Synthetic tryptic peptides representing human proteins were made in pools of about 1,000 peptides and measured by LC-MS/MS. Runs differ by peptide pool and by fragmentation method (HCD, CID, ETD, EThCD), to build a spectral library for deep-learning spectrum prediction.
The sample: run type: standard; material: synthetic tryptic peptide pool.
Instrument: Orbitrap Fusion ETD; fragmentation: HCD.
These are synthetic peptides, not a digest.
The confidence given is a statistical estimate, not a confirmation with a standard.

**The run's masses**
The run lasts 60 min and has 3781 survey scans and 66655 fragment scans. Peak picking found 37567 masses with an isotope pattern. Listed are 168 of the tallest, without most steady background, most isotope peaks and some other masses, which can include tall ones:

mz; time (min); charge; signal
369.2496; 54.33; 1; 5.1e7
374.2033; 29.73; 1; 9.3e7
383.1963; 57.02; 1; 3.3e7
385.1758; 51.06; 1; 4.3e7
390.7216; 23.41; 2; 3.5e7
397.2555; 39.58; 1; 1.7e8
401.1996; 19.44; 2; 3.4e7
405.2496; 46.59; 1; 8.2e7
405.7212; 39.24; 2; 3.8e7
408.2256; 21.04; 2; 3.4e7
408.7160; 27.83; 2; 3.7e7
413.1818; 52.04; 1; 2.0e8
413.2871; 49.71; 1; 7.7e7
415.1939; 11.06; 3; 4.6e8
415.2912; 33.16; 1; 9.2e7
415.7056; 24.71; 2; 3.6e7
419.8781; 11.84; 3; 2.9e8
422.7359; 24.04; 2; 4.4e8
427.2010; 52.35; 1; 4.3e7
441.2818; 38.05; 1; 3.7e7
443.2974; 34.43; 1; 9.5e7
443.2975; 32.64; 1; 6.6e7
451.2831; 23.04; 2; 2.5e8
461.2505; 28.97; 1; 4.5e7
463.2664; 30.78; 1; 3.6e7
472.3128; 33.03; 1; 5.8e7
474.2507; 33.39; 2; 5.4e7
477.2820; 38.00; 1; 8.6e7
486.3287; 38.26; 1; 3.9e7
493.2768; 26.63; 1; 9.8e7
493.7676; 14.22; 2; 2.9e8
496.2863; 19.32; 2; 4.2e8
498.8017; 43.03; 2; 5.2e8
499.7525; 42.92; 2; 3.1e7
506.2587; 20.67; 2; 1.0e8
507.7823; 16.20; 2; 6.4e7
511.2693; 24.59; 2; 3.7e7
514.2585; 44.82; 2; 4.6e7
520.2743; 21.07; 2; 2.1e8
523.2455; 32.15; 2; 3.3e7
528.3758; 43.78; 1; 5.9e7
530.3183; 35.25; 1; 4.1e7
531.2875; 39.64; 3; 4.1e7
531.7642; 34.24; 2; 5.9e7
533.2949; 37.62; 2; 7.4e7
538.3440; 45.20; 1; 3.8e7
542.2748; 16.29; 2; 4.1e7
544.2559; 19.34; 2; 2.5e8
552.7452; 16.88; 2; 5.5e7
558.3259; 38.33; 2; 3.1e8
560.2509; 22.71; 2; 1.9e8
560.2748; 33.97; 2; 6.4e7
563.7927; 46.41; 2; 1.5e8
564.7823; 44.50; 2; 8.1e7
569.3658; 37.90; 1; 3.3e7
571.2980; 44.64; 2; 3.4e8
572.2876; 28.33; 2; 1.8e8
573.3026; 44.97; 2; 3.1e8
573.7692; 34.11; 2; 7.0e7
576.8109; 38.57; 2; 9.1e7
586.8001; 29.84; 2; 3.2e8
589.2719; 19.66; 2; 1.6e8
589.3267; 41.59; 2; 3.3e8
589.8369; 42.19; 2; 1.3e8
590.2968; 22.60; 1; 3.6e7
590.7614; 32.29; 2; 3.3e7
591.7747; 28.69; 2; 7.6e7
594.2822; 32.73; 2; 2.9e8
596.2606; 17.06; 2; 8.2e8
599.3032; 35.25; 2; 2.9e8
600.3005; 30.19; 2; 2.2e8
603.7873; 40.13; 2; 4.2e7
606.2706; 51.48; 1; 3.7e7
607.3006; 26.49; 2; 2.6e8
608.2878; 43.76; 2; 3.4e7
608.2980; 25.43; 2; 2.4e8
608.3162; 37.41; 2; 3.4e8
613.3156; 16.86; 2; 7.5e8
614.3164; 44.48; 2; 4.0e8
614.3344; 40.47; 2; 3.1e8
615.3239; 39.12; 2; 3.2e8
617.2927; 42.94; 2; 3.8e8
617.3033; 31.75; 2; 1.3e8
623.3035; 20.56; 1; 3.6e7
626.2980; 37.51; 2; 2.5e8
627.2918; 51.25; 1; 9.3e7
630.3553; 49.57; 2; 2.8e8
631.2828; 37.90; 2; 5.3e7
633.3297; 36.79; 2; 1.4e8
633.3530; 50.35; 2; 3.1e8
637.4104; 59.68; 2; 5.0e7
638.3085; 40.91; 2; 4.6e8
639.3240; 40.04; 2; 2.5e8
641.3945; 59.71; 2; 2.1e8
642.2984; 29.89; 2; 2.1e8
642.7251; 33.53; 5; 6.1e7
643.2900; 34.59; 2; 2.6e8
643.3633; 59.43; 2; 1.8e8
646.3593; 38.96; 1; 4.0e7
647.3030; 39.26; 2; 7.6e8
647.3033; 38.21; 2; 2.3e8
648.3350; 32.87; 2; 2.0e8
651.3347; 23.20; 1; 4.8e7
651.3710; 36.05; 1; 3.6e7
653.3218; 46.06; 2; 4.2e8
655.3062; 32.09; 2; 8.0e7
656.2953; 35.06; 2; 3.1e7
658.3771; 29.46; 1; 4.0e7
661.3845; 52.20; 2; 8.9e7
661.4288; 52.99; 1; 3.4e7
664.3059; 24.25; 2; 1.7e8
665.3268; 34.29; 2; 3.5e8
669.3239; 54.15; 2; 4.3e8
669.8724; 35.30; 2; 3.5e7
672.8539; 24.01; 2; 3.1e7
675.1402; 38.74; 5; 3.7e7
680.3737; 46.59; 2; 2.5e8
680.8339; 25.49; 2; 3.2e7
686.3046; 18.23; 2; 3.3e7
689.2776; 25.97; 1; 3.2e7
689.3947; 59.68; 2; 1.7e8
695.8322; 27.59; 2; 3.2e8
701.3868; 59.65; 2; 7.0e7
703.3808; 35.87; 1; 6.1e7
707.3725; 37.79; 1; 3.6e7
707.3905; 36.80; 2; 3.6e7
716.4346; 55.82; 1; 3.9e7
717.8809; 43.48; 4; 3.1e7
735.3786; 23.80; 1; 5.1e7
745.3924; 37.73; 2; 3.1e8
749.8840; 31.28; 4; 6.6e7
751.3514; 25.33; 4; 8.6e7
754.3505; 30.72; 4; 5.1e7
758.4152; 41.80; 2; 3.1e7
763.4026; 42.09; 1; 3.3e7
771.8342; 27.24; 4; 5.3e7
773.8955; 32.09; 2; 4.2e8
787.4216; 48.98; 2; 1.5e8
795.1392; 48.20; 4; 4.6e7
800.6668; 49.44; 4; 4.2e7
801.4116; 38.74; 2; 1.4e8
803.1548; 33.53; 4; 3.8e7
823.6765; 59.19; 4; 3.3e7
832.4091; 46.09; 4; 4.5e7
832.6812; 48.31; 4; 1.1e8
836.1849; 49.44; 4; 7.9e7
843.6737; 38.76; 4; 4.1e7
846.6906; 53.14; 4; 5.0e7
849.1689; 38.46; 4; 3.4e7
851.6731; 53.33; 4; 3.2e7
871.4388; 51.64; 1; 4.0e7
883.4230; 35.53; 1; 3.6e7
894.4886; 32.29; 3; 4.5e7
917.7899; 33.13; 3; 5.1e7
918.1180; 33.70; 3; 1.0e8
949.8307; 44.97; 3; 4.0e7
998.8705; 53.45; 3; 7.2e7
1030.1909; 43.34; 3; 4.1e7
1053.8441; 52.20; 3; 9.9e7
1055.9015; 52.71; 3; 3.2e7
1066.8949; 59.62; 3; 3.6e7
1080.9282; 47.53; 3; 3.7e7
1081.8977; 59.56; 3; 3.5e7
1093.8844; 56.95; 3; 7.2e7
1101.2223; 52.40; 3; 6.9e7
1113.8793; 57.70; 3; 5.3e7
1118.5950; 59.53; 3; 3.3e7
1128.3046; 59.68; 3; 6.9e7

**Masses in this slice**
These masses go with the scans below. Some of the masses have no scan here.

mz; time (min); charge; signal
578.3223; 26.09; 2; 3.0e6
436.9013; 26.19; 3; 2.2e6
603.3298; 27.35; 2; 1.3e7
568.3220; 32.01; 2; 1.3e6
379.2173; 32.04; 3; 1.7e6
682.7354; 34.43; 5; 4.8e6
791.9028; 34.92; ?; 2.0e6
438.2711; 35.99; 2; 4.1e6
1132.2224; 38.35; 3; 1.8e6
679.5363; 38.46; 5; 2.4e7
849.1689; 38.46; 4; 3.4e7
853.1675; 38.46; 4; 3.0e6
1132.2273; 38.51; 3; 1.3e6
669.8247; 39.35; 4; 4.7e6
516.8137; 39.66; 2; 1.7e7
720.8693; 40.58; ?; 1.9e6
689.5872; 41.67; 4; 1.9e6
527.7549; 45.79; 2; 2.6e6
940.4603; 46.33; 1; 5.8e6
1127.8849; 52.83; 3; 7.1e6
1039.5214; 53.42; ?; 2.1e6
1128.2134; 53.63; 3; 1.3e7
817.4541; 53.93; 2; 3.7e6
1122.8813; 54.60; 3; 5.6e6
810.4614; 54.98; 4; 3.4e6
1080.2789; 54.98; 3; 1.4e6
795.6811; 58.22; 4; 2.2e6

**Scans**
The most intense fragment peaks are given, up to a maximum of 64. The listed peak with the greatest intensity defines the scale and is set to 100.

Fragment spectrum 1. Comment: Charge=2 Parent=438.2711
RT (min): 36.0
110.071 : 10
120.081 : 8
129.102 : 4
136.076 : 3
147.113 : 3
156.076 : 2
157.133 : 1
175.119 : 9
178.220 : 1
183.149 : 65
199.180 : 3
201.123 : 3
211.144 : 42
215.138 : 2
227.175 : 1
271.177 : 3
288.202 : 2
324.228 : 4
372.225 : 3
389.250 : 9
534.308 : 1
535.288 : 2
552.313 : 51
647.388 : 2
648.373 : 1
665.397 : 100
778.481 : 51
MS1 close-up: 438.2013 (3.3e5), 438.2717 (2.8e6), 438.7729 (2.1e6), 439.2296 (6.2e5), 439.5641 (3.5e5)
Best candidate: PLIYTLR (high, 90%) or PIIYTLR (very low, 5%)
The sequence fits with Ile and with Leu.
Annotated peaks, assuming the first: y1 +R at 175.119, y2 +L at 288.202, y3 +T at 389.250, y4 +Y at 552.313, y5 +I at 665.397, y6 +L at 778.481, b2 +PL at 211.144, b3 +I at 324.228, y2-NH3 at 271.177, y3-NH3 at 372.225, y4-H2O at 534.308, y4-NH3 at 535.288, y5-H2O at 647.388, y5-NH3 at 648.373, a2 at 183.149, int(LI-CO) at 199.180, int(TL) at 215.138, int(LI) at 227.175, immonium Y at 136.076

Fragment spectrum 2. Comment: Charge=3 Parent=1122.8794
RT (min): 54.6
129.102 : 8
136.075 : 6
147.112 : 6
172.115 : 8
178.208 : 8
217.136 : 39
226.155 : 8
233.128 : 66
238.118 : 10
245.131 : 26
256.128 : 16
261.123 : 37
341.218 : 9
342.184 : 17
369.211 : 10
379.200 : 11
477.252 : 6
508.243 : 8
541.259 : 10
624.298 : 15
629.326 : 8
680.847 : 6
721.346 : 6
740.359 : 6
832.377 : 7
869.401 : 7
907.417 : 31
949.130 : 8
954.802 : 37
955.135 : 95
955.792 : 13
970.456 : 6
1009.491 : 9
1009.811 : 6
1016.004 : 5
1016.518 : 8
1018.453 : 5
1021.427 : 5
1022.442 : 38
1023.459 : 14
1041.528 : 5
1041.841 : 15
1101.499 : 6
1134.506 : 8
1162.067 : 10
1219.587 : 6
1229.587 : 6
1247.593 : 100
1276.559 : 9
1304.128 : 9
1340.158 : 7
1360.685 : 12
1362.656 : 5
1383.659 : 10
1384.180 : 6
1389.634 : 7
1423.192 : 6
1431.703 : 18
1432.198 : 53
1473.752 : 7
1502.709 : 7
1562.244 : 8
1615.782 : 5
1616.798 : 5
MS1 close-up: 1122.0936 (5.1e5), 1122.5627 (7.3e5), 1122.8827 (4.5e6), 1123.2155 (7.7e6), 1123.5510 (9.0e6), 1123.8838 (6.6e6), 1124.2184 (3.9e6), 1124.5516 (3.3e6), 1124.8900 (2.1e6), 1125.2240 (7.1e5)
Best candidate: MLPYPSALGDQYWEEILLPKN(deam)GENVETMK (very high, 98%)
Annotated peaks: y1 +K at 147.112, y3 +TM at 379.200, y4 +E at 508.243, y6 +NV at 721.346, y8 +GE at 907.417, y9 +N(deam) at 1022.442, y11 +PK at 1247.593, y11++ at 624.298, y12 +L at 1360.685, y12++ at 680.847, y13 +L at 1473.752, y17++ at 1016.004, y22++ at 1304.128, y25++ +PSA at 1431.703, b2 +ML at 245.131, b3 +P at 342.184, y1-H2O at 129.102, y2-NH3 at 261.123, y7-H2O at 832.377, y11-H2O at 1229.587, y25-NH3++ at 1423.192, a2 at 217.136, int(PK) at 226.155, int(PSA-H2O) at 238.118, int(PSA) at 256.128, int(PSAL) at 369.211, int(PSALGD) at 541.259, int(PYPSAL) at 629.326, immonium Y at 136.075, y17++ M+1 at 1016.518, y9 M+1 at 1023.459, y25++ M+1 at 1432.198

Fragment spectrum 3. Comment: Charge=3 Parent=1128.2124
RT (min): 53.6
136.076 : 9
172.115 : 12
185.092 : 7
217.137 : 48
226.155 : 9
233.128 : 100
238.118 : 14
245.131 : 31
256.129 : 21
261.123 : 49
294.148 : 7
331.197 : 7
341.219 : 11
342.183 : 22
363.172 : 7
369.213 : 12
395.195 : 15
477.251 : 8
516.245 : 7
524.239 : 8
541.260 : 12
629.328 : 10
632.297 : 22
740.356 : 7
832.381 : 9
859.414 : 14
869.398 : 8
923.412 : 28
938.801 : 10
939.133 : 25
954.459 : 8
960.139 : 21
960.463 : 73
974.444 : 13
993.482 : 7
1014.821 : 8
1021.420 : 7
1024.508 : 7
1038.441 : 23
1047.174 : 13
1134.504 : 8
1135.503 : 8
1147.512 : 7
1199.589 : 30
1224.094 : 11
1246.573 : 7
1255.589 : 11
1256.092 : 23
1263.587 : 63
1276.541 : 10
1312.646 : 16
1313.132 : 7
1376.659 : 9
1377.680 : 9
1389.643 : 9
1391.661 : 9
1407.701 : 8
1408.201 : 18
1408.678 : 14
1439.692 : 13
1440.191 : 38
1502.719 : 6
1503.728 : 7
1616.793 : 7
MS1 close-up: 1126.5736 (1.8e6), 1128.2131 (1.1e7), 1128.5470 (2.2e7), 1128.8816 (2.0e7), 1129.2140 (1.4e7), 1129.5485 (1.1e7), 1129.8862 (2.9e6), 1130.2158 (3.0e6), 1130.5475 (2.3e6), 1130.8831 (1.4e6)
Compared with scan 2, this peptide measures about 16.00 Da heavier. The peaks in common include that scan's b2 and b3. Moved by the same mass: that scan's y3 to 395.195, y4 to 524.239, y8 to 923.412, y9 to 1038.441, y11 to 1263.587.
Best candidate: MLPYPSALGDQYWEEILLPKN(deam)GENVETM(ox)K (high, 90%)
Annotated peaks: y2 +M(ox)K at 294.148, y3 +T at 395.195, y4 +E at 524.239, y8 at 923.412, y9 +N(deam) at 1038.441, y11 +PK at 1263.587, y11++ at 632.297, y12 +L at 1376.659, y21++ at 1255.589, y25++ at 1439.692, b2 +ML at 245.131, b3 +P at 342.183, y3-CH4SO at 331.197, y8-CH4SO at 859.414, y9-CH4SO at 974.444, y9-NH3 at 1021.420, y11-CH4SO at 1199.589, y25-CH4SO++ at 1407.701, a2 at 217.137, int(PSA-H2O) at 238.118, int(PSA) at 256.129, int(PSAL) at 369.213, int(PYPSA) at 516.245, int(PSALGD) at 541.260, int(PYPSAL) at 629.328, immonium Y at 136.076, y21++ M+1 at 1256.092, y12 M+1 at 1377.680, y25-CH4SO++ M+1 at 1408.201, y25++ M+1 at 1440.191

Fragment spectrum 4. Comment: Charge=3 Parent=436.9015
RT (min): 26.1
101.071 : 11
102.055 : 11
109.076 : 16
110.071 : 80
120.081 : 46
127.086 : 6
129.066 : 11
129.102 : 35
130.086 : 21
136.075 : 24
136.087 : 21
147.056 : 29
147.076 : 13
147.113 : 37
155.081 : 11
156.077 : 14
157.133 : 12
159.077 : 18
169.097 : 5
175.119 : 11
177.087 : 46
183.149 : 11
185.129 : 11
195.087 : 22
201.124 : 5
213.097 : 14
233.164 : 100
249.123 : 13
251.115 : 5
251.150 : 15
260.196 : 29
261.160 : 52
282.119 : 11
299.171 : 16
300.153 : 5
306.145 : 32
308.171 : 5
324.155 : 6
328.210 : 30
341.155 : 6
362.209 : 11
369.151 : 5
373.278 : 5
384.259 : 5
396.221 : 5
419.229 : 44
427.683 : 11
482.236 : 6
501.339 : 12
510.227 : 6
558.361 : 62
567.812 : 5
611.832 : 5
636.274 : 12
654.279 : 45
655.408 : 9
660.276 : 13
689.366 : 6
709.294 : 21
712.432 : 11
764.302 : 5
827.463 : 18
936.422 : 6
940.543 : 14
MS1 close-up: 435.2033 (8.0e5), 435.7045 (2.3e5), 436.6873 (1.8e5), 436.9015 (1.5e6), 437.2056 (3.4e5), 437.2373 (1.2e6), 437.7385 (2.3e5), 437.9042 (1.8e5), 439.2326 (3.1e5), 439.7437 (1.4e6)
Best candidate: SSGHLDGPGGAILK (very high, 99%)
Annotated peaks: y1 +K at 147.113, y2 +L at 260.196, y3 +I at 373.278, y5 +GA at 501.339, y6 +G at 558.361, y7 +P at 655.408, y7++ at 328.210, y8 +G at 712.432, y9 +D at 827.463, y10 +L at 940.543, y12++ +GH at 567.812, b4 at 369.151, b5 +L at 482.236, b7 +DG at 654.279, b11 at 936.422, y1-H2O at 129.102, y1-NH3 at 130.086, b7-H2O at 636.274, a2 at 147.076, a4 at 341.155, int(SGH) at 282.119, int(GGAI) at 299.171, int(GHL) at 308.171, int(PGGAI) at 396.221, immonium H at 110.071

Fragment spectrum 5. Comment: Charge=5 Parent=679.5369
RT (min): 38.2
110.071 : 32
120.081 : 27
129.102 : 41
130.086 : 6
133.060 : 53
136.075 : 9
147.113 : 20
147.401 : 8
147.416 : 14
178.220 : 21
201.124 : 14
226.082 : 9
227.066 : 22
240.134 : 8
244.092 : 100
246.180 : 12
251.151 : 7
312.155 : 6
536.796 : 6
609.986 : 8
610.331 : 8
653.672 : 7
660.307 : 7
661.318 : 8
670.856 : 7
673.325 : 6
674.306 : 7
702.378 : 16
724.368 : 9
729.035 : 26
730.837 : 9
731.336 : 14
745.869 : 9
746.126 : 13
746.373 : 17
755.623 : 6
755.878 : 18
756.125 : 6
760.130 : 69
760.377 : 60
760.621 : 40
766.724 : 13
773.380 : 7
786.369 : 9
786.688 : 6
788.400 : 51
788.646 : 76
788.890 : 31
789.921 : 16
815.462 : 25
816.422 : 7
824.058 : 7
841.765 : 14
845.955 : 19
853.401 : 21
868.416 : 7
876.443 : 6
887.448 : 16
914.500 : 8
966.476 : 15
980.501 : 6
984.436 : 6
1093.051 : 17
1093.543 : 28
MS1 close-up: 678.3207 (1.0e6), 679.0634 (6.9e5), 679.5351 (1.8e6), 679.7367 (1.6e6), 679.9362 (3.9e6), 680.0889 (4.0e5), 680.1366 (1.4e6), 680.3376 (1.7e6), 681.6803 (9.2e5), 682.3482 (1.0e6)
Best candidate: DQLGSSFHSHLPEMHIFQTEEKIDNQVVK (high, 90%)
Annotated peaks: y1 +K at 147.113, y2 +V at 246.180, y6 at 702.378, y7 +I at 815.462, y14++ at 845.955, y15+++ +H at 609.986, y16+++ +M at 653.672, y18++ +PE at 1093.051, y18+++ at 729.035, y19+++ +L at 766.724, y28+++ at 1093.543, b2 +DQ at 244.092, y1-H2O at 129.102, y1-NH3 at 130.086, b2-H2O at 226.082, b2-NH3 at 227.066, immonium H at 110.071, immonium F at 120.081, y15+++ M+1 at 610.331

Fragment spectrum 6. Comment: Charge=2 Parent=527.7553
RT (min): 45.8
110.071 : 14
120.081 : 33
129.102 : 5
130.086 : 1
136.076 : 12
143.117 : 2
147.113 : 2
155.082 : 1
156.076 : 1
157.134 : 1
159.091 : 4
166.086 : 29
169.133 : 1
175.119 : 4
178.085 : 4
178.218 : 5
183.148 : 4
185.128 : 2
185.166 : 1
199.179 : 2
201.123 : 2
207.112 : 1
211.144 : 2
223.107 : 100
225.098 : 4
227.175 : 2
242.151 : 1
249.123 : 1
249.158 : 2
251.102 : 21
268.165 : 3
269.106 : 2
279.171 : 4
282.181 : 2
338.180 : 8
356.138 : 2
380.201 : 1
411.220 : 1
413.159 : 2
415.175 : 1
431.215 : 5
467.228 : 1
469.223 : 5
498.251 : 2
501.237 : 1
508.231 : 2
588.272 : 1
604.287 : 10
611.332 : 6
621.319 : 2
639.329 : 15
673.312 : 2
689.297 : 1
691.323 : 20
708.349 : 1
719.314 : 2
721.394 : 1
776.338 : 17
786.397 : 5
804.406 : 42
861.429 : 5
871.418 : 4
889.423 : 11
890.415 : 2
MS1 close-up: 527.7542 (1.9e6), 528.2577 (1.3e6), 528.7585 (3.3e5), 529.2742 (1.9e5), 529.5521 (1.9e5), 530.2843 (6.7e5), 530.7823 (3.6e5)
Best candidate: SYLSHMGLF (very high, 99%)
Annotated peaks: y1 +F at 166.086, y2 +L at 279.171, y4 +MG at 467.228, y5 +H at 604.287, y6 +S at 691.323, y7 +L at 804.406, b2 +SY at 251.102, b5 +LSH at 588.272, b6 +M at 719.314, b7 +G at 776.338, b8 +L at 889.423, y6-H2O at 673.312, y7-H2O at 786.397, b8-H2O at 871.418, a2 at 223.107, a8 at 861.429, int(LS) at 201.123, int(SH) at 225.098, int(HM) at 269.106, int(LSH) at 338.180, int(SHM) at 356.138, int(SHMG) at 413.159, int(LSHM) at 469.223, immonium H at 110.071, immonium F at 120.081, immonium Y at 136.076, b8 M+1 at 890.415

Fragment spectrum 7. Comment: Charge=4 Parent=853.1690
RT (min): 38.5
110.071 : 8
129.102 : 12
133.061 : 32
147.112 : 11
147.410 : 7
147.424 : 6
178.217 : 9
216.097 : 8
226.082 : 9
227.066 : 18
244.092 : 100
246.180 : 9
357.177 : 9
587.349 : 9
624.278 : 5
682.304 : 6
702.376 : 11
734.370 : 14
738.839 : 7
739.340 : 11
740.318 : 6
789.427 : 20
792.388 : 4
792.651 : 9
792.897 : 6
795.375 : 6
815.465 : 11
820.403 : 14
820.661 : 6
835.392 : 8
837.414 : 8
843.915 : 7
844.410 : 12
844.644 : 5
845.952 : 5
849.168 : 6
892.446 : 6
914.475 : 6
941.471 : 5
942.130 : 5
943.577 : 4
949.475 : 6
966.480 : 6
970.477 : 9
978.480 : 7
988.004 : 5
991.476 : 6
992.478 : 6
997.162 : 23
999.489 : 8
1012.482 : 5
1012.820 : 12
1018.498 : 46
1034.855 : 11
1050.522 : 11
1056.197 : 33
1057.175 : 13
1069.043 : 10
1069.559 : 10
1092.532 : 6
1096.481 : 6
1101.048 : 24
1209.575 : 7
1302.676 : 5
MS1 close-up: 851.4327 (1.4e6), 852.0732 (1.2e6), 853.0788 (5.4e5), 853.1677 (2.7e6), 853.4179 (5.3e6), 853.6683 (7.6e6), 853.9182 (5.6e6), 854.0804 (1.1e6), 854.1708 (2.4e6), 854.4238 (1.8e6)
Compared with scan 5, this peptide measures about 16.00 Da heavier. The peaks in common include scan 5's b2, y1, y2, y6, y7 and y14++. Shifted by that mass, divided by the ion's charge: that scan's y18++ to 1101.048, y18+++ to 734.370.
Best candidate: DQLGSSFHSHLPEM(ox)HIFQTEEKIDNQVVK (very high, 99%)
Annotated peaks: y1 +K at 147.112, y2 +V at 246.180, y5 +NQV at 587.349, y6 +D at 702.376, y7 +I at 815.465, y11 at 1302.676, y14++ +IFQ at 845.952, y15++ +H at 914.475, y16++ +M(ox) at 988.004, y18++ +PE at 1101.048, y18+++ at 734.370, y22+++ at 892.446, y23+++ +F at 941.471, y24+++ +S at 970.477, y25+++ +S at 999.489, y26+++ +G at 1018.498, y27+++ +L at 1056.197, y27++++ at 792.388, b2 +DQ at 244.092, b3 +L at 357.177, b10 at 1096.481, b11 +L at 1209.575, y1-H2O at 129.102, y18-CH4SO++ at 1069.043, y18-NH3++ at 1092.532, b2-H2O at 226.082, b2-NH3 at 227.066, a2 at 216.097, int(PEM(ox)HI) at 624.278, immonium H at 110.071, y27++++ M+1 at 792.651, y27++++ M+2 at 792.897, y18-CH4SO++ M+1 at 1069.559

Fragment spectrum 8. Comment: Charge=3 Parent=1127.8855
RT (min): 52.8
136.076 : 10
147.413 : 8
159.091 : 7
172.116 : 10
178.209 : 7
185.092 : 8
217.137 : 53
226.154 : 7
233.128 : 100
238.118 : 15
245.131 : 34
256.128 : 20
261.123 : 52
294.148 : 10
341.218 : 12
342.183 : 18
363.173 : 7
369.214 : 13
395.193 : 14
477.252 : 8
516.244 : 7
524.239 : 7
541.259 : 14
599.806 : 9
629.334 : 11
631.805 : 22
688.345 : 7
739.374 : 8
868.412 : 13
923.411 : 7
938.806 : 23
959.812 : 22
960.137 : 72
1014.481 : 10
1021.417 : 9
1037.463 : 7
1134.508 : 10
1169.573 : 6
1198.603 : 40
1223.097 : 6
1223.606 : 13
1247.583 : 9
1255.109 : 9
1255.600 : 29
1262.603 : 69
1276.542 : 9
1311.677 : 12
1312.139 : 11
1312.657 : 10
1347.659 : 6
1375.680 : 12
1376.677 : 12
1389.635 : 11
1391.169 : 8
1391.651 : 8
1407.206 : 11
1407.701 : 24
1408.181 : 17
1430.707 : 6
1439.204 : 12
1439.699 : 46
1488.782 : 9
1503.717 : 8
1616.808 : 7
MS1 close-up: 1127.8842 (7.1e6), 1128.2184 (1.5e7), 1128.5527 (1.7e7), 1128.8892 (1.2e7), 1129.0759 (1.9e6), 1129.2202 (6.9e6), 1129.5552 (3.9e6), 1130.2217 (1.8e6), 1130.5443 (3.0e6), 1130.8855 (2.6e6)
Compared with scan 3, the neutral mass is about 0.98 Da lighter. Recurring here: that scan's b2, b3, y2, y3, y4 and y8. Shifted by that mass, divided by the ion's charge: scan 3's y9 to 1037.463, y11 to 1262.603, y11++ to 631.805, y12 to 1375.680, y21++ to 1255.109.
Best candidate: MLPYPSALGDQYWEEILLPKNGENVETM(ox)K (high, 90%)
Annotated peaks: y2 +M(ox)K at 294.148, y3 +T at 395.193, y4 +E at 524.239, y8 at 923.411, y9 +N at 1037.463, y11 +PK at 1262.603, y11++ at 631.805, y12 +L at 1375.680, y12++ at 688.345, y13 +L at 1488.782, y21++ at 1255.109, y25++ at 1439.204, b2 +ML at 245.131, b3 +P at 342.183, y11-CH4SO at 1198.603, y11-CH4SO++ at 599.806, y12-CH4SO at 1311.677, y21-CH4SO++ at 1223.097, y25-CH4SO++ at 1407.206, y25-NH3++ at 1430.707, y28-H2O++ at 1616.808, a2 at 217.137, int(PSA-H2O) at 238.118, int(PSA) at 256.128, int(PSAL) at 369.214, int(PYPSA) at 516.244, int(PSALGD) at 541.259, int(PYPSAL) at 629.334, immonium Y at 136.076, immonium W at 159.091, y21-CH4SO++ M+1 at 1223.606, y12 M+1 at 1376.677, y25-CH4SO++ M+1 at 1407.701, y25-CH4SO++ M+2 at 1408.181

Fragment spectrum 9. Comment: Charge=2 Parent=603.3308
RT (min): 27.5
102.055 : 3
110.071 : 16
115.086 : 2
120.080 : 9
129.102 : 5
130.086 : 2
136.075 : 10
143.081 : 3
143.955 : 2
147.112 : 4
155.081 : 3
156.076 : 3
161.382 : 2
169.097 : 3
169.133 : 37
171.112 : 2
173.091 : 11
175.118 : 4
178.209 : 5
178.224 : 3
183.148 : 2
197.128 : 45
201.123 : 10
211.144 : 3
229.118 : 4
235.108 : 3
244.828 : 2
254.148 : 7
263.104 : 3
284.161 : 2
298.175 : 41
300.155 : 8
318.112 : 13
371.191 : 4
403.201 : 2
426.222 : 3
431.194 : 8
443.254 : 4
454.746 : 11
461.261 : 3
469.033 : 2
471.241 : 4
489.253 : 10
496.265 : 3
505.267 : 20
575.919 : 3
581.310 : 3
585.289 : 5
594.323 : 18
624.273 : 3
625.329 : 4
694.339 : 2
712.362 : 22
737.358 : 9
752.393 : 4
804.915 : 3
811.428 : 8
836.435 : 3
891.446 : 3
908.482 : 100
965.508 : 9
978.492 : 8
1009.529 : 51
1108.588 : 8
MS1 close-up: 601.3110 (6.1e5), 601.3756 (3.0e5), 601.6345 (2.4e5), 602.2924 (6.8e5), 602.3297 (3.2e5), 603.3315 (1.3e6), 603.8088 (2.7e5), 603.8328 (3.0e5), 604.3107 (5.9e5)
Best candidate: PVTPVSTVYSR (very high, 99%)
Annotated peaks: y1 +R at 175.118, y5 at 625.329, y6 +S at 712.362, y7 +V at 811.428, y8 +P at 908.482, y8++ at 454.746, y9 +T at 1009.529, y9++ at 505.267, y10 +V at 1108.588, b2 +PV at 197.128, b3 +T at 298.175, y9-H2O++ at 496.265, a2 at 169.133, parent-H2O++ at 594.323, int(VT) at 201.123, int(PVS) at 284.161, immonium Y at 136.075

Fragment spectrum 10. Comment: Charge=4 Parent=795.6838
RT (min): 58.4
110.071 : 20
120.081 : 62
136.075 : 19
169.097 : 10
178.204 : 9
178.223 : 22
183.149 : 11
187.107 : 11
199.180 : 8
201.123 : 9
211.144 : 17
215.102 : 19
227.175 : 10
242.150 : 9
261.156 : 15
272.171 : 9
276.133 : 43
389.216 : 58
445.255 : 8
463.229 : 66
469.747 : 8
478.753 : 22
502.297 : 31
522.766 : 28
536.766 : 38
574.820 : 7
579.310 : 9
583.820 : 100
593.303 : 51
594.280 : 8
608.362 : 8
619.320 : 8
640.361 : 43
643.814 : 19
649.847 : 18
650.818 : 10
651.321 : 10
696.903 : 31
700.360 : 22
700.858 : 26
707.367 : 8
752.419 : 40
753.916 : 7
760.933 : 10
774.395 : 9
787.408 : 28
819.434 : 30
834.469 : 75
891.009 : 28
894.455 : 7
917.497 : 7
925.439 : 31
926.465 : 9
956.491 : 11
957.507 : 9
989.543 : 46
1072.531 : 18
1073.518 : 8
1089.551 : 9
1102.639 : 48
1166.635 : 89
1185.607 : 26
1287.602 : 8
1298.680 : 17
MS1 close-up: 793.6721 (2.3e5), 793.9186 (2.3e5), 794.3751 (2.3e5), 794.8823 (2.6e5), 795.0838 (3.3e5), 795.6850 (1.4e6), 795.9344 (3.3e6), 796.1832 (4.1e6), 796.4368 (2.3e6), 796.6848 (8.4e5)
Best candidate: VDPPLHGPPNDFLIFQIIPLHSLSIM(ox)PR (high, 90%)
Annotated peaks: y2 +PR at 272.171, y5 +SIM(ox) at 619.320, y7 +SL at 819.434, y8 +H at 956.491, y8++ at 478.753, y10 +PL at 1166.635, y10++ at 583.820, y11++ +I at 640.361, y12++ +I at 696.903, y13++ +Q at 760.933, y14++ +F at 834.469, y15++ +I at 891.009, b2 +VD at 215.102, b12++ at 643.814, b13++ +L at 700.360, b16++ +IFQ at 894.455, y8-H2O++ at 469.747, y10-CH4SO at 1102.639, y10-H2O++ at 574.820, y11-CH4SO++ at 608.362, y13-NH3++ at 752.419, a2 at 187.107, int(PL-CO) at 183.149, int(LI-CO) at 199.180, int(SL) at 201.123, int(PL) at 211.144, int(LI) at 227.175, int(QI) at 242.150, int(FL) at 261.156, int(FQ) at 276.133, int(IFQ) at 389.216, int(PPLH) at 445.255, int(LIFQ) at 502.297, immonium H at 110.071, immonium F at 120.081, b13++ M+1 at 700.858, y8 M+1 at 957.507

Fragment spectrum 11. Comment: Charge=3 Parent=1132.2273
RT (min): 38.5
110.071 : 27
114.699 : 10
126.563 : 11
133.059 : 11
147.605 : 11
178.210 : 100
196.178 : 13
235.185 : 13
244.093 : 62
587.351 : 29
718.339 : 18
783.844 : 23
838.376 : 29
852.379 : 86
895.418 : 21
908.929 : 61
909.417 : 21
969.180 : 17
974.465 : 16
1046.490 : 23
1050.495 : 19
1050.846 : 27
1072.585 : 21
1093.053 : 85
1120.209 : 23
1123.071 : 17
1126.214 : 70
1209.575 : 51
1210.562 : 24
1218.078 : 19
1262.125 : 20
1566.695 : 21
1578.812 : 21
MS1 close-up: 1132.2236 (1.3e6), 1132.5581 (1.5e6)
Best candidate: DQLGSSFHSHLPEMHIFQTEEKIDNQVVK with an M+1 precursor (high, 90%)
Annotated peaks: y5 at 587.351, y9 at 1072.585, y18++ at 1093.053, y27+++ at 1050.846, b2 +DQ at 244.093, b11 at 1209.575, b13++ +PE at 718.339, b14 +M at 1566.695, b14++ at 783.844, b15++ +H at 852.379, b16++ +I at 908.929, b18++ +FQ at 1046.490, parent-NH3+++ at 1126.214, immonium H at 110.071, b16++ M+1 at 909.417, b11 M+1 at 1210.562

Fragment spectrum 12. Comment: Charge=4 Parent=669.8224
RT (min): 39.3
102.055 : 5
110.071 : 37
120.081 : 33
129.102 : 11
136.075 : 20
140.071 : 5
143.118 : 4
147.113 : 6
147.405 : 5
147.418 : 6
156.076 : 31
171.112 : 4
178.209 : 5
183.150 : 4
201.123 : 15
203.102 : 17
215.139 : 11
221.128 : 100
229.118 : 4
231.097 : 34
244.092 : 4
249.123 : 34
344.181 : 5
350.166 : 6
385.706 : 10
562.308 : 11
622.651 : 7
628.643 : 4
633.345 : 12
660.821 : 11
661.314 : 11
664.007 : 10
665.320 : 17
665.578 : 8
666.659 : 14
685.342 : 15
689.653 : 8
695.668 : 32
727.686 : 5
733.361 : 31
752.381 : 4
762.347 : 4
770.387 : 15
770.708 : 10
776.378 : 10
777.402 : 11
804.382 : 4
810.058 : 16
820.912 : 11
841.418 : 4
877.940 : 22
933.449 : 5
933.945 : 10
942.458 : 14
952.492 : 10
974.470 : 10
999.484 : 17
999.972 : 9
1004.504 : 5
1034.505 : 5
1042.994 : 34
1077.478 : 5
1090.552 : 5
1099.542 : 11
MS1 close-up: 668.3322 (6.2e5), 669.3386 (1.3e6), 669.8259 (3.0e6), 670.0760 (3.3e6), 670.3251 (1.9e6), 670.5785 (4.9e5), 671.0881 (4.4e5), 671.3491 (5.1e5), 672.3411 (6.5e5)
Best candidate: TFTELSNENSALHEVYAHAVLGHH (very high, 99%)
Annotated peaks: y1 +H at 156.076, y5 at 562.308, y6 +A at 633.345, y7++ +H at 385.706, y9 +YA at 1004.504, y12++ +HEV at 685.342, y14++ +AL at 777.402, y15++ +S at 820.912, y16++ +N at 877.940, y17++ +E at 942.458, y17+++ at 628.643, y18++ +N at 999.484, y18+++ at 666.659, y19++ +S at 1042.994, y19+++ at 695.668, y20++ +L at 1099.542, y20+++ at 733.361, y22+++ +TE at 810.058, b2 +TF at 249.123, b3 +T at 350.166, b21+++ at 776.378, y17-H2O++ at 933.449, y17-NH3++ at 933.945, b6-H2O at 661.314, a2 at 221.128, parent-H2O++++ at 665.320, int(AV-CO) at 143.118, int(AV) at 171.112, int(LS) at 201.123, int(TE-CO) at 203.102, int(EV) at 229.118, int(TE) at 231.097, int(NE) at 244.092, int(TEL) at 344.181, immonium E at 102.055, immonium H at 110.071, immonium F at 120.081, immonium Y at 136.075, parent-H2O++++ M+1 at 665.578, y18++ M+1 at 999.972

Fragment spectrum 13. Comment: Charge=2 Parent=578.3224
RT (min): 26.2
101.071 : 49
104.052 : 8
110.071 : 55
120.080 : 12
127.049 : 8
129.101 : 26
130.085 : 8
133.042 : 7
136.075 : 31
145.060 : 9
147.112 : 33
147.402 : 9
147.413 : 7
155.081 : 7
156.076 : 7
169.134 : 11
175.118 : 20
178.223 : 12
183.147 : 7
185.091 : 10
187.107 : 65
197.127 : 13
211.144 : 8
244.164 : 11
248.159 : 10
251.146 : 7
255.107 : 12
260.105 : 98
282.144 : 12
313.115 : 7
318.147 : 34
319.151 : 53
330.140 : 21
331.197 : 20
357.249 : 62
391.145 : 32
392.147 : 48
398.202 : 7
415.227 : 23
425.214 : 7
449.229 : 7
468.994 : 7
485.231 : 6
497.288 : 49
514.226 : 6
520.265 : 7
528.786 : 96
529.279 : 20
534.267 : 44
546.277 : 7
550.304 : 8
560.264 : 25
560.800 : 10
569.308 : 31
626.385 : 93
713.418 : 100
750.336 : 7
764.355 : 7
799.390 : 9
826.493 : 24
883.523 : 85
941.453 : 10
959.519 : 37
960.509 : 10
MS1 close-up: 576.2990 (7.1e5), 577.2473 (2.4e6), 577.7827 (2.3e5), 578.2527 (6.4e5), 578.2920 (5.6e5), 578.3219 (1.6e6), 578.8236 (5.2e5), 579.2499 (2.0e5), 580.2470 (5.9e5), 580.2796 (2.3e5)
Best candidate: GSQGLSPATPLK (very high, 99%)
Annotated peaks: y1 +K at 147.112, y3 +PL at 357.249, y6 +PAT at 626.385, y7 +S at 713.418, y8 +L at 826.493, y9 +G at 883.523, b2 +GS at 145.060, b4 +QG at 330.140, b9 at 799.390, y1-H2O at 129.101, y1-NH3 at 130.085, y10-H2O++ at 497.288, b2-H2O at 127.049, b3-H2O at 255.107, b4-NH3 at 313.115, b5-H2O at 425.214, parent-H2O++ at 569.308, immonium Q at 101.071

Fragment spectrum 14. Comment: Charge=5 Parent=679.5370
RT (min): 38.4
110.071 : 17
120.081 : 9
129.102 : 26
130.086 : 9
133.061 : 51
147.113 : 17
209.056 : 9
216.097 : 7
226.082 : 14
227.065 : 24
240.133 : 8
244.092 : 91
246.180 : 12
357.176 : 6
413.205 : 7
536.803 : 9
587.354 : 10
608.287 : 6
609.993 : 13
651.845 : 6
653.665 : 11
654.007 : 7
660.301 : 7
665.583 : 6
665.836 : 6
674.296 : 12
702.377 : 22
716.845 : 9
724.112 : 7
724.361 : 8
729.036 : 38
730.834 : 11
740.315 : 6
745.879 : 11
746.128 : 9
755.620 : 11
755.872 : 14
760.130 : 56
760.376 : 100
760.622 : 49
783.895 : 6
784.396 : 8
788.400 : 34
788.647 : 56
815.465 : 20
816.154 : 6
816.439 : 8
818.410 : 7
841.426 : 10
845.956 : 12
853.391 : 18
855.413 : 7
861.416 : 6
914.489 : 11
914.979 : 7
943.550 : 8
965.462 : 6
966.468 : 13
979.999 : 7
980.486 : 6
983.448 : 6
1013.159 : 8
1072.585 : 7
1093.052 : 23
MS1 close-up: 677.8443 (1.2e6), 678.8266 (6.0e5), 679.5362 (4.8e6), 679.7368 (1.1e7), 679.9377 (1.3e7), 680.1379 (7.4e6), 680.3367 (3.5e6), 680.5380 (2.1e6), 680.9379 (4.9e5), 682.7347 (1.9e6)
Same precursor as scan 5 and at about the same time. Recurring here: that scan's y2, y6, y7, y14++, y15+++, y16+++, y18++ and y18+++.
Best candidate: DQLGSSFHSHLPEMHIFQTEEKIDNQVVK (very high, 99%)
Annotated peaks: y1 +K at 147.113, y2 +V at 246.180, y5 +NQV at 587.354, y6 +D at 702.377, y7 +I at 815.465, y8 +K at 943.550, y9 +E at 1072.585, y9++ at 536.803, y11++ +TE at 651.845, y14++ +IFQ at 845.956, y15++ +H at 914.489, y15+++ at 609.993, y16++ +M at 979.999, y16+++ at 653.665, y18++ +PE at 1093.052, y18+++ at 729.036, y21+++ +SHL at 841.426, y26+++ at 1013.159, b2 +DQ at 244.092, b3 +L at 357.176, y1-H2O at 129.102, y1-NH3 at 130.086, b2-H2O at 226.082, b2-NH3 at 227.065, a2 at 216.097, int(PEMHI) at 608.287, immonium H at 110.071, immonium F at 120.081, y16+++ M+1 at 654.007, y15++ M+1 at 914.979, y16++ M+1 at 980.486

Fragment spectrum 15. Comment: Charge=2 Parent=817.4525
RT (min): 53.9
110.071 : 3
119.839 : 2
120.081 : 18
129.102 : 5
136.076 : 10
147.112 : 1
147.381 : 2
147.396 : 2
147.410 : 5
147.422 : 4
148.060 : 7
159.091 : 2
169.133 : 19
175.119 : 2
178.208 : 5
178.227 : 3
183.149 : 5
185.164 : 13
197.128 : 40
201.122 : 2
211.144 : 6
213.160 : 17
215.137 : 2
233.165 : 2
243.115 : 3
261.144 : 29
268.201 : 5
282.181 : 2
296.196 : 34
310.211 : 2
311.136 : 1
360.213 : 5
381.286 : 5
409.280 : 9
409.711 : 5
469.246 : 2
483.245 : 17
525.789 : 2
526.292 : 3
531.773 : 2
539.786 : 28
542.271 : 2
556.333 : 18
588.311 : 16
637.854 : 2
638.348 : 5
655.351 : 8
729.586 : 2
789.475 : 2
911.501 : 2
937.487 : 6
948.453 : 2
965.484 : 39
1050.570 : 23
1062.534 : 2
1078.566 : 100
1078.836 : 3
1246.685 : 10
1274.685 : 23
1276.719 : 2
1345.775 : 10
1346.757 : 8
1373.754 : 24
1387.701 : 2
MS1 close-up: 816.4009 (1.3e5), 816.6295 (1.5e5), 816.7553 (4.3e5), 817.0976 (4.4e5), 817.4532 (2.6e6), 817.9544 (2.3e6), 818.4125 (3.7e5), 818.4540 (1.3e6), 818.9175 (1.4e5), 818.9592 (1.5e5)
Best candidate: RQQELYFLPVVIE (very high, 99%)
Annotated peaks: y1 +E at 148.060, y2 +I at 261.144, y3 +V at 360.213, y5 +PV at 556.333, b4 at 542.271, b5 +L at 655.351, b6++ +Y at 409.711, b7 +F at 965.484, b7++ at 483.245, b8 +L at 1078.566, b8++ at 539.786, b9++ +P at 588.311, b10 +V at 1274.685, b11 +V at 1373.754, b7-NH3 at 948.453, a7 at 937.487, a8 at 1050.570, a10 at 1246.685, a11 at 1345.775, int(PV-CO) at 169.133, int(LP-CO) at 183.149, int(VI-CO) at 185.164, int(PV) at 197.128, int(LP) at 211.144, int(VI) at 213.160, int(PVV) at 296.196, int(LPV) at 310.211, int(YF) at 311.136, int(LPVV) at 409.280, immonium F at 120.081, immonium Y at 136.076, a11 M+1 at 1346.757

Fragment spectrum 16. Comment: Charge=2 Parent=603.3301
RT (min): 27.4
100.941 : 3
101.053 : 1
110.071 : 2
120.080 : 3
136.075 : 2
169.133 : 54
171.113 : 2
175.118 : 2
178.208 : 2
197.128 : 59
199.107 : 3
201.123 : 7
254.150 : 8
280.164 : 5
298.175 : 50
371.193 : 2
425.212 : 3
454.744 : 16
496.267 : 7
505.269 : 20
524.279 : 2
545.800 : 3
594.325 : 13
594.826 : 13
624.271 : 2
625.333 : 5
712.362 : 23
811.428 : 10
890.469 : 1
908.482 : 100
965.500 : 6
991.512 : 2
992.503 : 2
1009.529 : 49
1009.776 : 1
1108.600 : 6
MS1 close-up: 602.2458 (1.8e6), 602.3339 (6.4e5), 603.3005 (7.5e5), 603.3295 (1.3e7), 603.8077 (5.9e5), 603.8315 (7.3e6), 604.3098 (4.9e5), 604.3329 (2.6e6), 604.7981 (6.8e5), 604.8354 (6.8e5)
The same precursor as scan 9 and at about the same time. Recurring here: scan 9's y5, y6, y7, y8, y8++, y9, y9++ and y10.
Best candidate: PVTPVSTVYSR (very high, 99%)
Annotated peaks: y1 +R at 175.118, y3 +YS at 425.212, y4 +V at 524.279, y5 +T at 625.333, y6 +S at 712.362, y7 +V at 811.428, y8 +P at 908.482, y8++ at 454.744, y9 +T at 1009.529, y9++ at 505.269, y10 +V at 1108.600, b2 +PV at 197.128, b3 +T at 298.175, y8-H2O at 890.469, y9-H2O at 991.512, y9-NH3 at 992.503, y9-H2O++ at 496.267, y10-H2O++ at 545.800, b3-H2O at 280.164, a2 at 169.133, parent-H2O++ at 594.325, int(TP-CO) at 171.113, int(TP) at 199.107, int(VT) at 201.123, immonium Y at 136.075, parent-H2O++ M+1 at 594.826

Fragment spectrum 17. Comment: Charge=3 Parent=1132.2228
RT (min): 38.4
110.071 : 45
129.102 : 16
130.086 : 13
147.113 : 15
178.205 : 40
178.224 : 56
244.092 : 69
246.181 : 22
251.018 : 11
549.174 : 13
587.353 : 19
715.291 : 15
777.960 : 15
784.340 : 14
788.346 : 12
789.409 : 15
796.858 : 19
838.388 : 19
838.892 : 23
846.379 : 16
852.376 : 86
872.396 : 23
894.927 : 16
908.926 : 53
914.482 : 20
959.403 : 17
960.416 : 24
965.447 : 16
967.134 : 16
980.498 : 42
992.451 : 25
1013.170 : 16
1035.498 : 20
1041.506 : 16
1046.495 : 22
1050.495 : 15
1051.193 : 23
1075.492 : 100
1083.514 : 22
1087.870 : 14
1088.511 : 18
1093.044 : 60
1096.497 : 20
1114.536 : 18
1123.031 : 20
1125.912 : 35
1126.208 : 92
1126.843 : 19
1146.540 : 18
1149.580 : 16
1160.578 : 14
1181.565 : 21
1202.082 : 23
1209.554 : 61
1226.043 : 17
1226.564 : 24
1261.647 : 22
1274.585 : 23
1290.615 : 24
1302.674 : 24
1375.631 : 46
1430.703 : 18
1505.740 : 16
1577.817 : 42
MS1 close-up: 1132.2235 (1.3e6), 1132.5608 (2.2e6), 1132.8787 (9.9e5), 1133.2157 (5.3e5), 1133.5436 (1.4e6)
Best candidate: DQLGSSFHSHLPEMHIFQTEEKIDNQVVK with an M+1 precursor (very high, 99%)
Annotated peaks: y1 +K at 147.113, y2 +V at 246.181, y5 +NQV at 587.353, y11 at 1302.674, y12 +Q at 1430.703, y13 +F at 1577.817, y13++ at 789.409, y15++ +HI at 914.482, y18++ +PEM at 1093.044, y19++ +L at 1149.580, y21++ +SH at 1261.647, y26+++ at 1013.170, b2 +DQ at 244.092, b8 at 872.396, b9 +S at 959.403, b10 +H at 1096.497, b11 +L at 1209.554, b15++ at 852.376, b16++ +I at 908.926, b18++ +FQ at 1046.495, b21++ +TEE at 1226.043, y1-H2O at 129.102, y1-NH3 at 130.086, y17-H2O++ at 1035.498, b19-NH3++ at 1088.511, a11 at 1181.565, parent-H2O+++ at 1125.912, parent-NH3+++ at 1126.208, immonium H at 110.071, b9 M+1 at 960.416, b21++ M+1 at 1226.564

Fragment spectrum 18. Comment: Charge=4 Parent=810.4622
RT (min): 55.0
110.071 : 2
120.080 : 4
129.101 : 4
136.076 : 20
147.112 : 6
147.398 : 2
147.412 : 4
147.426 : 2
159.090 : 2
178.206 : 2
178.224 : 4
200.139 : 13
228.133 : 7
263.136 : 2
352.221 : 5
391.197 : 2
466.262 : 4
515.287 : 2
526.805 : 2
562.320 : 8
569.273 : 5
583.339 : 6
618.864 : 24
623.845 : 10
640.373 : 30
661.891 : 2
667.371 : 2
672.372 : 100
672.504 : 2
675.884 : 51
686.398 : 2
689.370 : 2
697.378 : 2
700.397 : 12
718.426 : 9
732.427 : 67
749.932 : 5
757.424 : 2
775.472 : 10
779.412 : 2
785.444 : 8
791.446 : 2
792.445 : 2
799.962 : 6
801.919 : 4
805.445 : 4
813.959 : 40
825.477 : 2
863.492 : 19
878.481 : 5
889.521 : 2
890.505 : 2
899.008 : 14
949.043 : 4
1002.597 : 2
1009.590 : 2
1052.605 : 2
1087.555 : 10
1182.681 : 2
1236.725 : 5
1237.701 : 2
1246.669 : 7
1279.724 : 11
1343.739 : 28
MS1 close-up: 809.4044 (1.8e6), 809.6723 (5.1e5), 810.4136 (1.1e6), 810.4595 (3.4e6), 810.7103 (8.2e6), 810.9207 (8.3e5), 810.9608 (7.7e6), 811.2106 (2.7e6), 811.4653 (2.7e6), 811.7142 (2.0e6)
Best candidate: NIPQHVHILLANLYVAVPPM(ox)LNPIVYGVK (very high, 99%)
Annotated peaks: y1 +K at 147.112, y4 +YGV at 466.262, y7 +PIV at 775.472, y8 +N at 889.521, y9 +L at 1002.597, y11 +PM(ox) at 1246.669, y11++ at 623.845, y12 +P at 1343.739, y12++ at 672.372, y14++ +AV at 757.424, b2 +NI at 228.133, b6 at 689.370, b9 +HIL at 1052.605, b9++ at 526.805, b10++ +L at 583.339, b11 +A at 1236.725, b11++ at 618.864, b12++ +N at 675.884, b13++ +L at 732.427, b14++ +Y at 813.959, b15++ +V at 863.492, b16++ +A at 899.008, y1-H2O at 129.101, y11-CH4SO at 1182.681, y12-CH4SO at 1279.724, y12-CH4SO++ at 640.373, b12-NH3++ at 667.371, b14-NH3++ at 805.445, b16-NH3++ at 890.505, a2 at 200.139, int(YV) at 263.136, int(NLY) at 391.197, int(PPM(ox)LN) at 569.273, immonium H at 110.071, immonium Y at 136.076

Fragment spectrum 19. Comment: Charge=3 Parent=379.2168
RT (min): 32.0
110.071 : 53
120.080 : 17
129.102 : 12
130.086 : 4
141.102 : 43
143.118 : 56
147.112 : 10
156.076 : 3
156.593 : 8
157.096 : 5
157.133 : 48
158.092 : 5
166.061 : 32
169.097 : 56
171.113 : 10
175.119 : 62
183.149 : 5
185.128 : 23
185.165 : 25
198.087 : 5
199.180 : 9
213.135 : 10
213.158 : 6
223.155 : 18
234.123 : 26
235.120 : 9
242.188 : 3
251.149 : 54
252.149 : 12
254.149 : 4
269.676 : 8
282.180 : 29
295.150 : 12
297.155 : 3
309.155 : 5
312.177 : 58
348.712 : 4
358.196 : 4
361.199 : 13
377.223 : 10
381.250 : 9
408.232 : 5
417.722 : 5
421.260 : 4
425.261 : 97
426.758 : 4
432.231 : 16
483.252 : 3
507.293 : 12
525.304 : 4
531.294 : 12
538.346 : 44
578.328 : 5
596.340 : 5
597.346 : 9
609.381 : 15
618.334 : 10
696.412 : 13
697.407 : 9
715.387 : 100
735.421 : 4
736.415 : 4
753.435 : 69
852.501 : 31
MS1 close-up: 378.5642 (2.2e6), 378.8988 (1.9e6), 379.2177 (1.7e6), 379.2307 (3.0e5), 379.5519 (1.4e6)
Best candidate: GLIHPSVAWR (very high, 99%)
Annotated peaks: y1 +R at 175.119, y2 +W at 361.199, y3 +A at 432.231, y4 +V at 531.294, y5 +S at 618.334, y6 +P at 715.387, y6++ at 358.196, y8++ +IH at 483.252, b2 +GL at 171.113, b4 +IH at 421.260, y1-NH3 at 158.092, y7-H2O++ at 417.722, a2 at 143.118, immonium H at 110.071

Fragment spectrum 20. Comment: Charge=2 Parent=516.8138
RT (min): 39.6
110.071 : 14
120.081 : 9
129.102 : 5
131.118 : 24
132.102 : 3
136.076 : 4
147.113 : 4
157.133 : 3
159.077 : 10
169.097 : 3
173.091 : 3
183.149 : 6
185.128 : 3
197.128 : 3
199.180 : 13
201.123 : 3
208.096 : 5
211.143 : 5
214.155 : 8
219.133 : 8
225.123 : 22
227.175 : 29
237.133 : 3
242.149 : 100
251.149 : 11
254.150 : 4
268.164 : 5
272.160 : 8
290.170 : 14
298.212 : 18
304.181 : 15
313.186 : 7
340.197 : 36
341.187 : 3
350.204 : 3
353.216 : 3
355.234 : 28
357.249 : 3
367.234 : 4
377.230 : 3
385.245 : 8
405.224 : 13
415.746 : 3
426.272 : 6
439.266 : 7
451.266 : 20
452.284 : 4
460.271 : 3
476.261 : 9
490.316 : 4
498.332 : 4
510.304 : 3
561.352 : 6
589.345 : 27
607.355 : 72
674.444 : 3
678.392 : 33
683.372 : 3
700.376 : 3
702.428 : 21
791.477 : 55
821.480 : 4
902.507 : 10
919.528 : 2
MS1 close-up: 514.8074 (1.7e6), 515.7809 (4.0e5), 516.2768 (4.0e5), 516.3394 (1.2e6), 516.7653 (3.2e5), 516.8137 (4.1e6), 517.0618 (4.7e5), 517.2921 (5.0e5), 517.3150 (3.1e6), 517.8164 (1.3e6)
Best candidate: IQLAPAVHLA (very high, 99%)
Annotated peaks: y3 +HLA at 340.197, y4 +V at 439.266, y5 +A at 510.304, y6 +P at 607.355, y6++ at 304.181, y7 +A at 678.392, y8 +L at 791.477, y9 +Q at 919.528, y9++ at 460.271, b2 +IQ at 242.149, b3 +L at 355.234, b4 +A at 426.272, b8++ at 415.746, y2-H2O at 185.128, y9-NH3 at 902.507, b2-NH3 at 225.123, a2 at 214.155, int(AP) at 169.097, int(VH) at 237.133, int(HL) at 251.149, int(PAV) at 268.164, int(QLA) at 313.186, int(LAPA) at 353.216, int(PAVH) at 405.224, immonium H at 110.071

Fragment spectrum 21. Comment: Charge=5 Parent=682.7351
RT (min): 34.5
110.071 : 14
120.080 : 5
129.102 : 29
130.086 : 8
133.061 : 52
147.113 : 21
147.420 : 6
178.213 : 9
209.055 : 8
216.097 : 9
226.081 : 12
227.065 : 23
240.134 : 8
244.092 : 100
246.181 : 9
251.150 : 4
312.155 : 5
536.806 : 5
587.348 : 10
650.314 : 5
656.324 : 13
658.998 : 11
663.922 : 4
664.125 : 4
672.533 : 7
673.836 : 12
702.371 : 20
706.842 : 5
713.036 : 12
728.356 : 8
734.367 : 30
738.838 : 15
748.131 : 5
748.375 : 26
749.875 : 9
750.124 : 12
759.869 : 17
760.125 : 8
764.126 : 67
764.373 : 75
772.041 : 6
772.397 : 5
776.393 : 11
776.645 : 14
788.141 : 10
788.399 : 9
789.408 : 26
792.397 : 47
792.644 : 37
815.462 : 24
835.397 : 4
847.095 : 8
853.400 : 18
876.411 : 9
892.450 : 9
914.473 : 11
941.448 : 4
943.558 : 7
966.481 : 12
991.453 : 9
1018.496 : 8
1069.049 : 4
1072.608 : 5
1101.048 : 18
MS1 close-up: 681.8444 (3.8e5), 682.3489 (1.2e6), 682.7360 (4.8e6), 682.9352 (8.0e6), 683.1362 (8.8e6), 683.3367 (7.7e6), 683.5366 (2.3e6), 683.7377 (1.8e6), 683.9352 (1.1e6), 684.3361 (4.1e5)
The same neutral mass as scan 7, at another charge, but 4 min earlier. The peaks in common include that scan's y5, y6, y7, y15++, y18++, y18+++, y22+++ and y26+++.
Best candidate: DQLGSSFHSHLPEM(ox)HIFQTEEKIDNQVVK (very high, 99%)
Annotated peaks: y1 +K at 147.113, y2 +V at 246.181, y5 +NQV at 587.348, y6 +D at 702.371, y7 +I at 815.462, y8 +K at 943.558, y9 +E at 1072.608, y9++ at 536.806, y13++ at 789.408, y15++ +HI at 914.473, y16+++ +M(ox) at 658.998, y18++ +PE at 1101.048, y18+++ at 734.367, y22+++ at 892.450, y26+++ at 1018.496, b2 +DQ at 244.092, y1-H2O at 129.102, y1-NH3 at 130.086, y18-CH4SO++ at 1069.049, b2-H2O at 226.081, b2-NH3 at 227.065, a2 at 216.097, immonium H at 110.071, immonium F at 120.080

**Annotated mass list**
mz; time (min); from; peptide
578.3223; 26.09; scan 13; GSQGLSPATPLK
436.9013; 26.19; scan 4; SSGHLDGPGGAILK
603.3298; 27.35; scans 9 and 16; PVTPVSTVYSR
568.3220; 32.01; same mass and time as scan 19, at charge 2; GLIHPSVAWR
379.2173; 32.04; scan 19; GLIHPSVAWR
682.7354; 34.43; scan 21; DQLGSSFHSHLPEM(ox)HIFQTEEKIDNQVVK
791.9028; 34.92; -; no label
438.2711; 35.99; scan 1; PLIYTLR
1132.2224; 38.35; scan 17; DQLGSSFHSHLPEMHIFQTEEKIDNQVVK with an M+1 precursor
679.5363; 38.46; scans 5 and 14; DQLGSSFHSHLPEMHIFQTEEKIDNQVVK
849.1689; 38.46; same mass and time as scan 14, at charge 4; DQLGSSFHSHLPEMHIFQTEEKIDNQVVK
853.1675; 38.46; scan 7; DQLGSSFHSHLPEM(ox)HIFQTEEKIDNQVVK
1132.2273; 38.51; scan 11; DQLGSSFHSHLPEMHIFQTEEKIDNQVVK with an M+1 precursor
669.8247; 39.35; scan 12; TFTELSNENSALHEVYAHAVLGHH
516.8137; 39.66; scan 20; IQLAPAVHLA
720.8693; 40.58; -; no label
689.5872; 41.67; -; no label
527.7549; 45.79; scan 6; SYLSHMGLF
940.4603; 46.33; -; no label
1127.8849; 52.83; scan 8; MLPYPSALGDQYWEEILLPKNGENVETM(ox)K
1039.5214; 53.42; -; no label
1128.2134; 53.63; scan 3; MLPYPSALGDQYWEEILLPKN(deam)GENVETM(ox)K
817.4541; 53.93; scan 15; RQQELYFLPVVIE
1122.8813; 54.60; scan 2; MLPYPSALGDQYWEEILLPKN(deam)GENVETMK
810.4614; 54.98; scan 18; NIPQHVHILLANLYVAVPPM(ox)LNPIVYGVK
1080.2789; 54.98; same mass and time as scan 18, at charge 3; NIPQHVHILLANLYVAVPPM(ox)LNPIVYGVK
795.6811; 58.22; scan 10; VDPPLHGPPNDFLIFQIIPLHSLSIM(ox)PR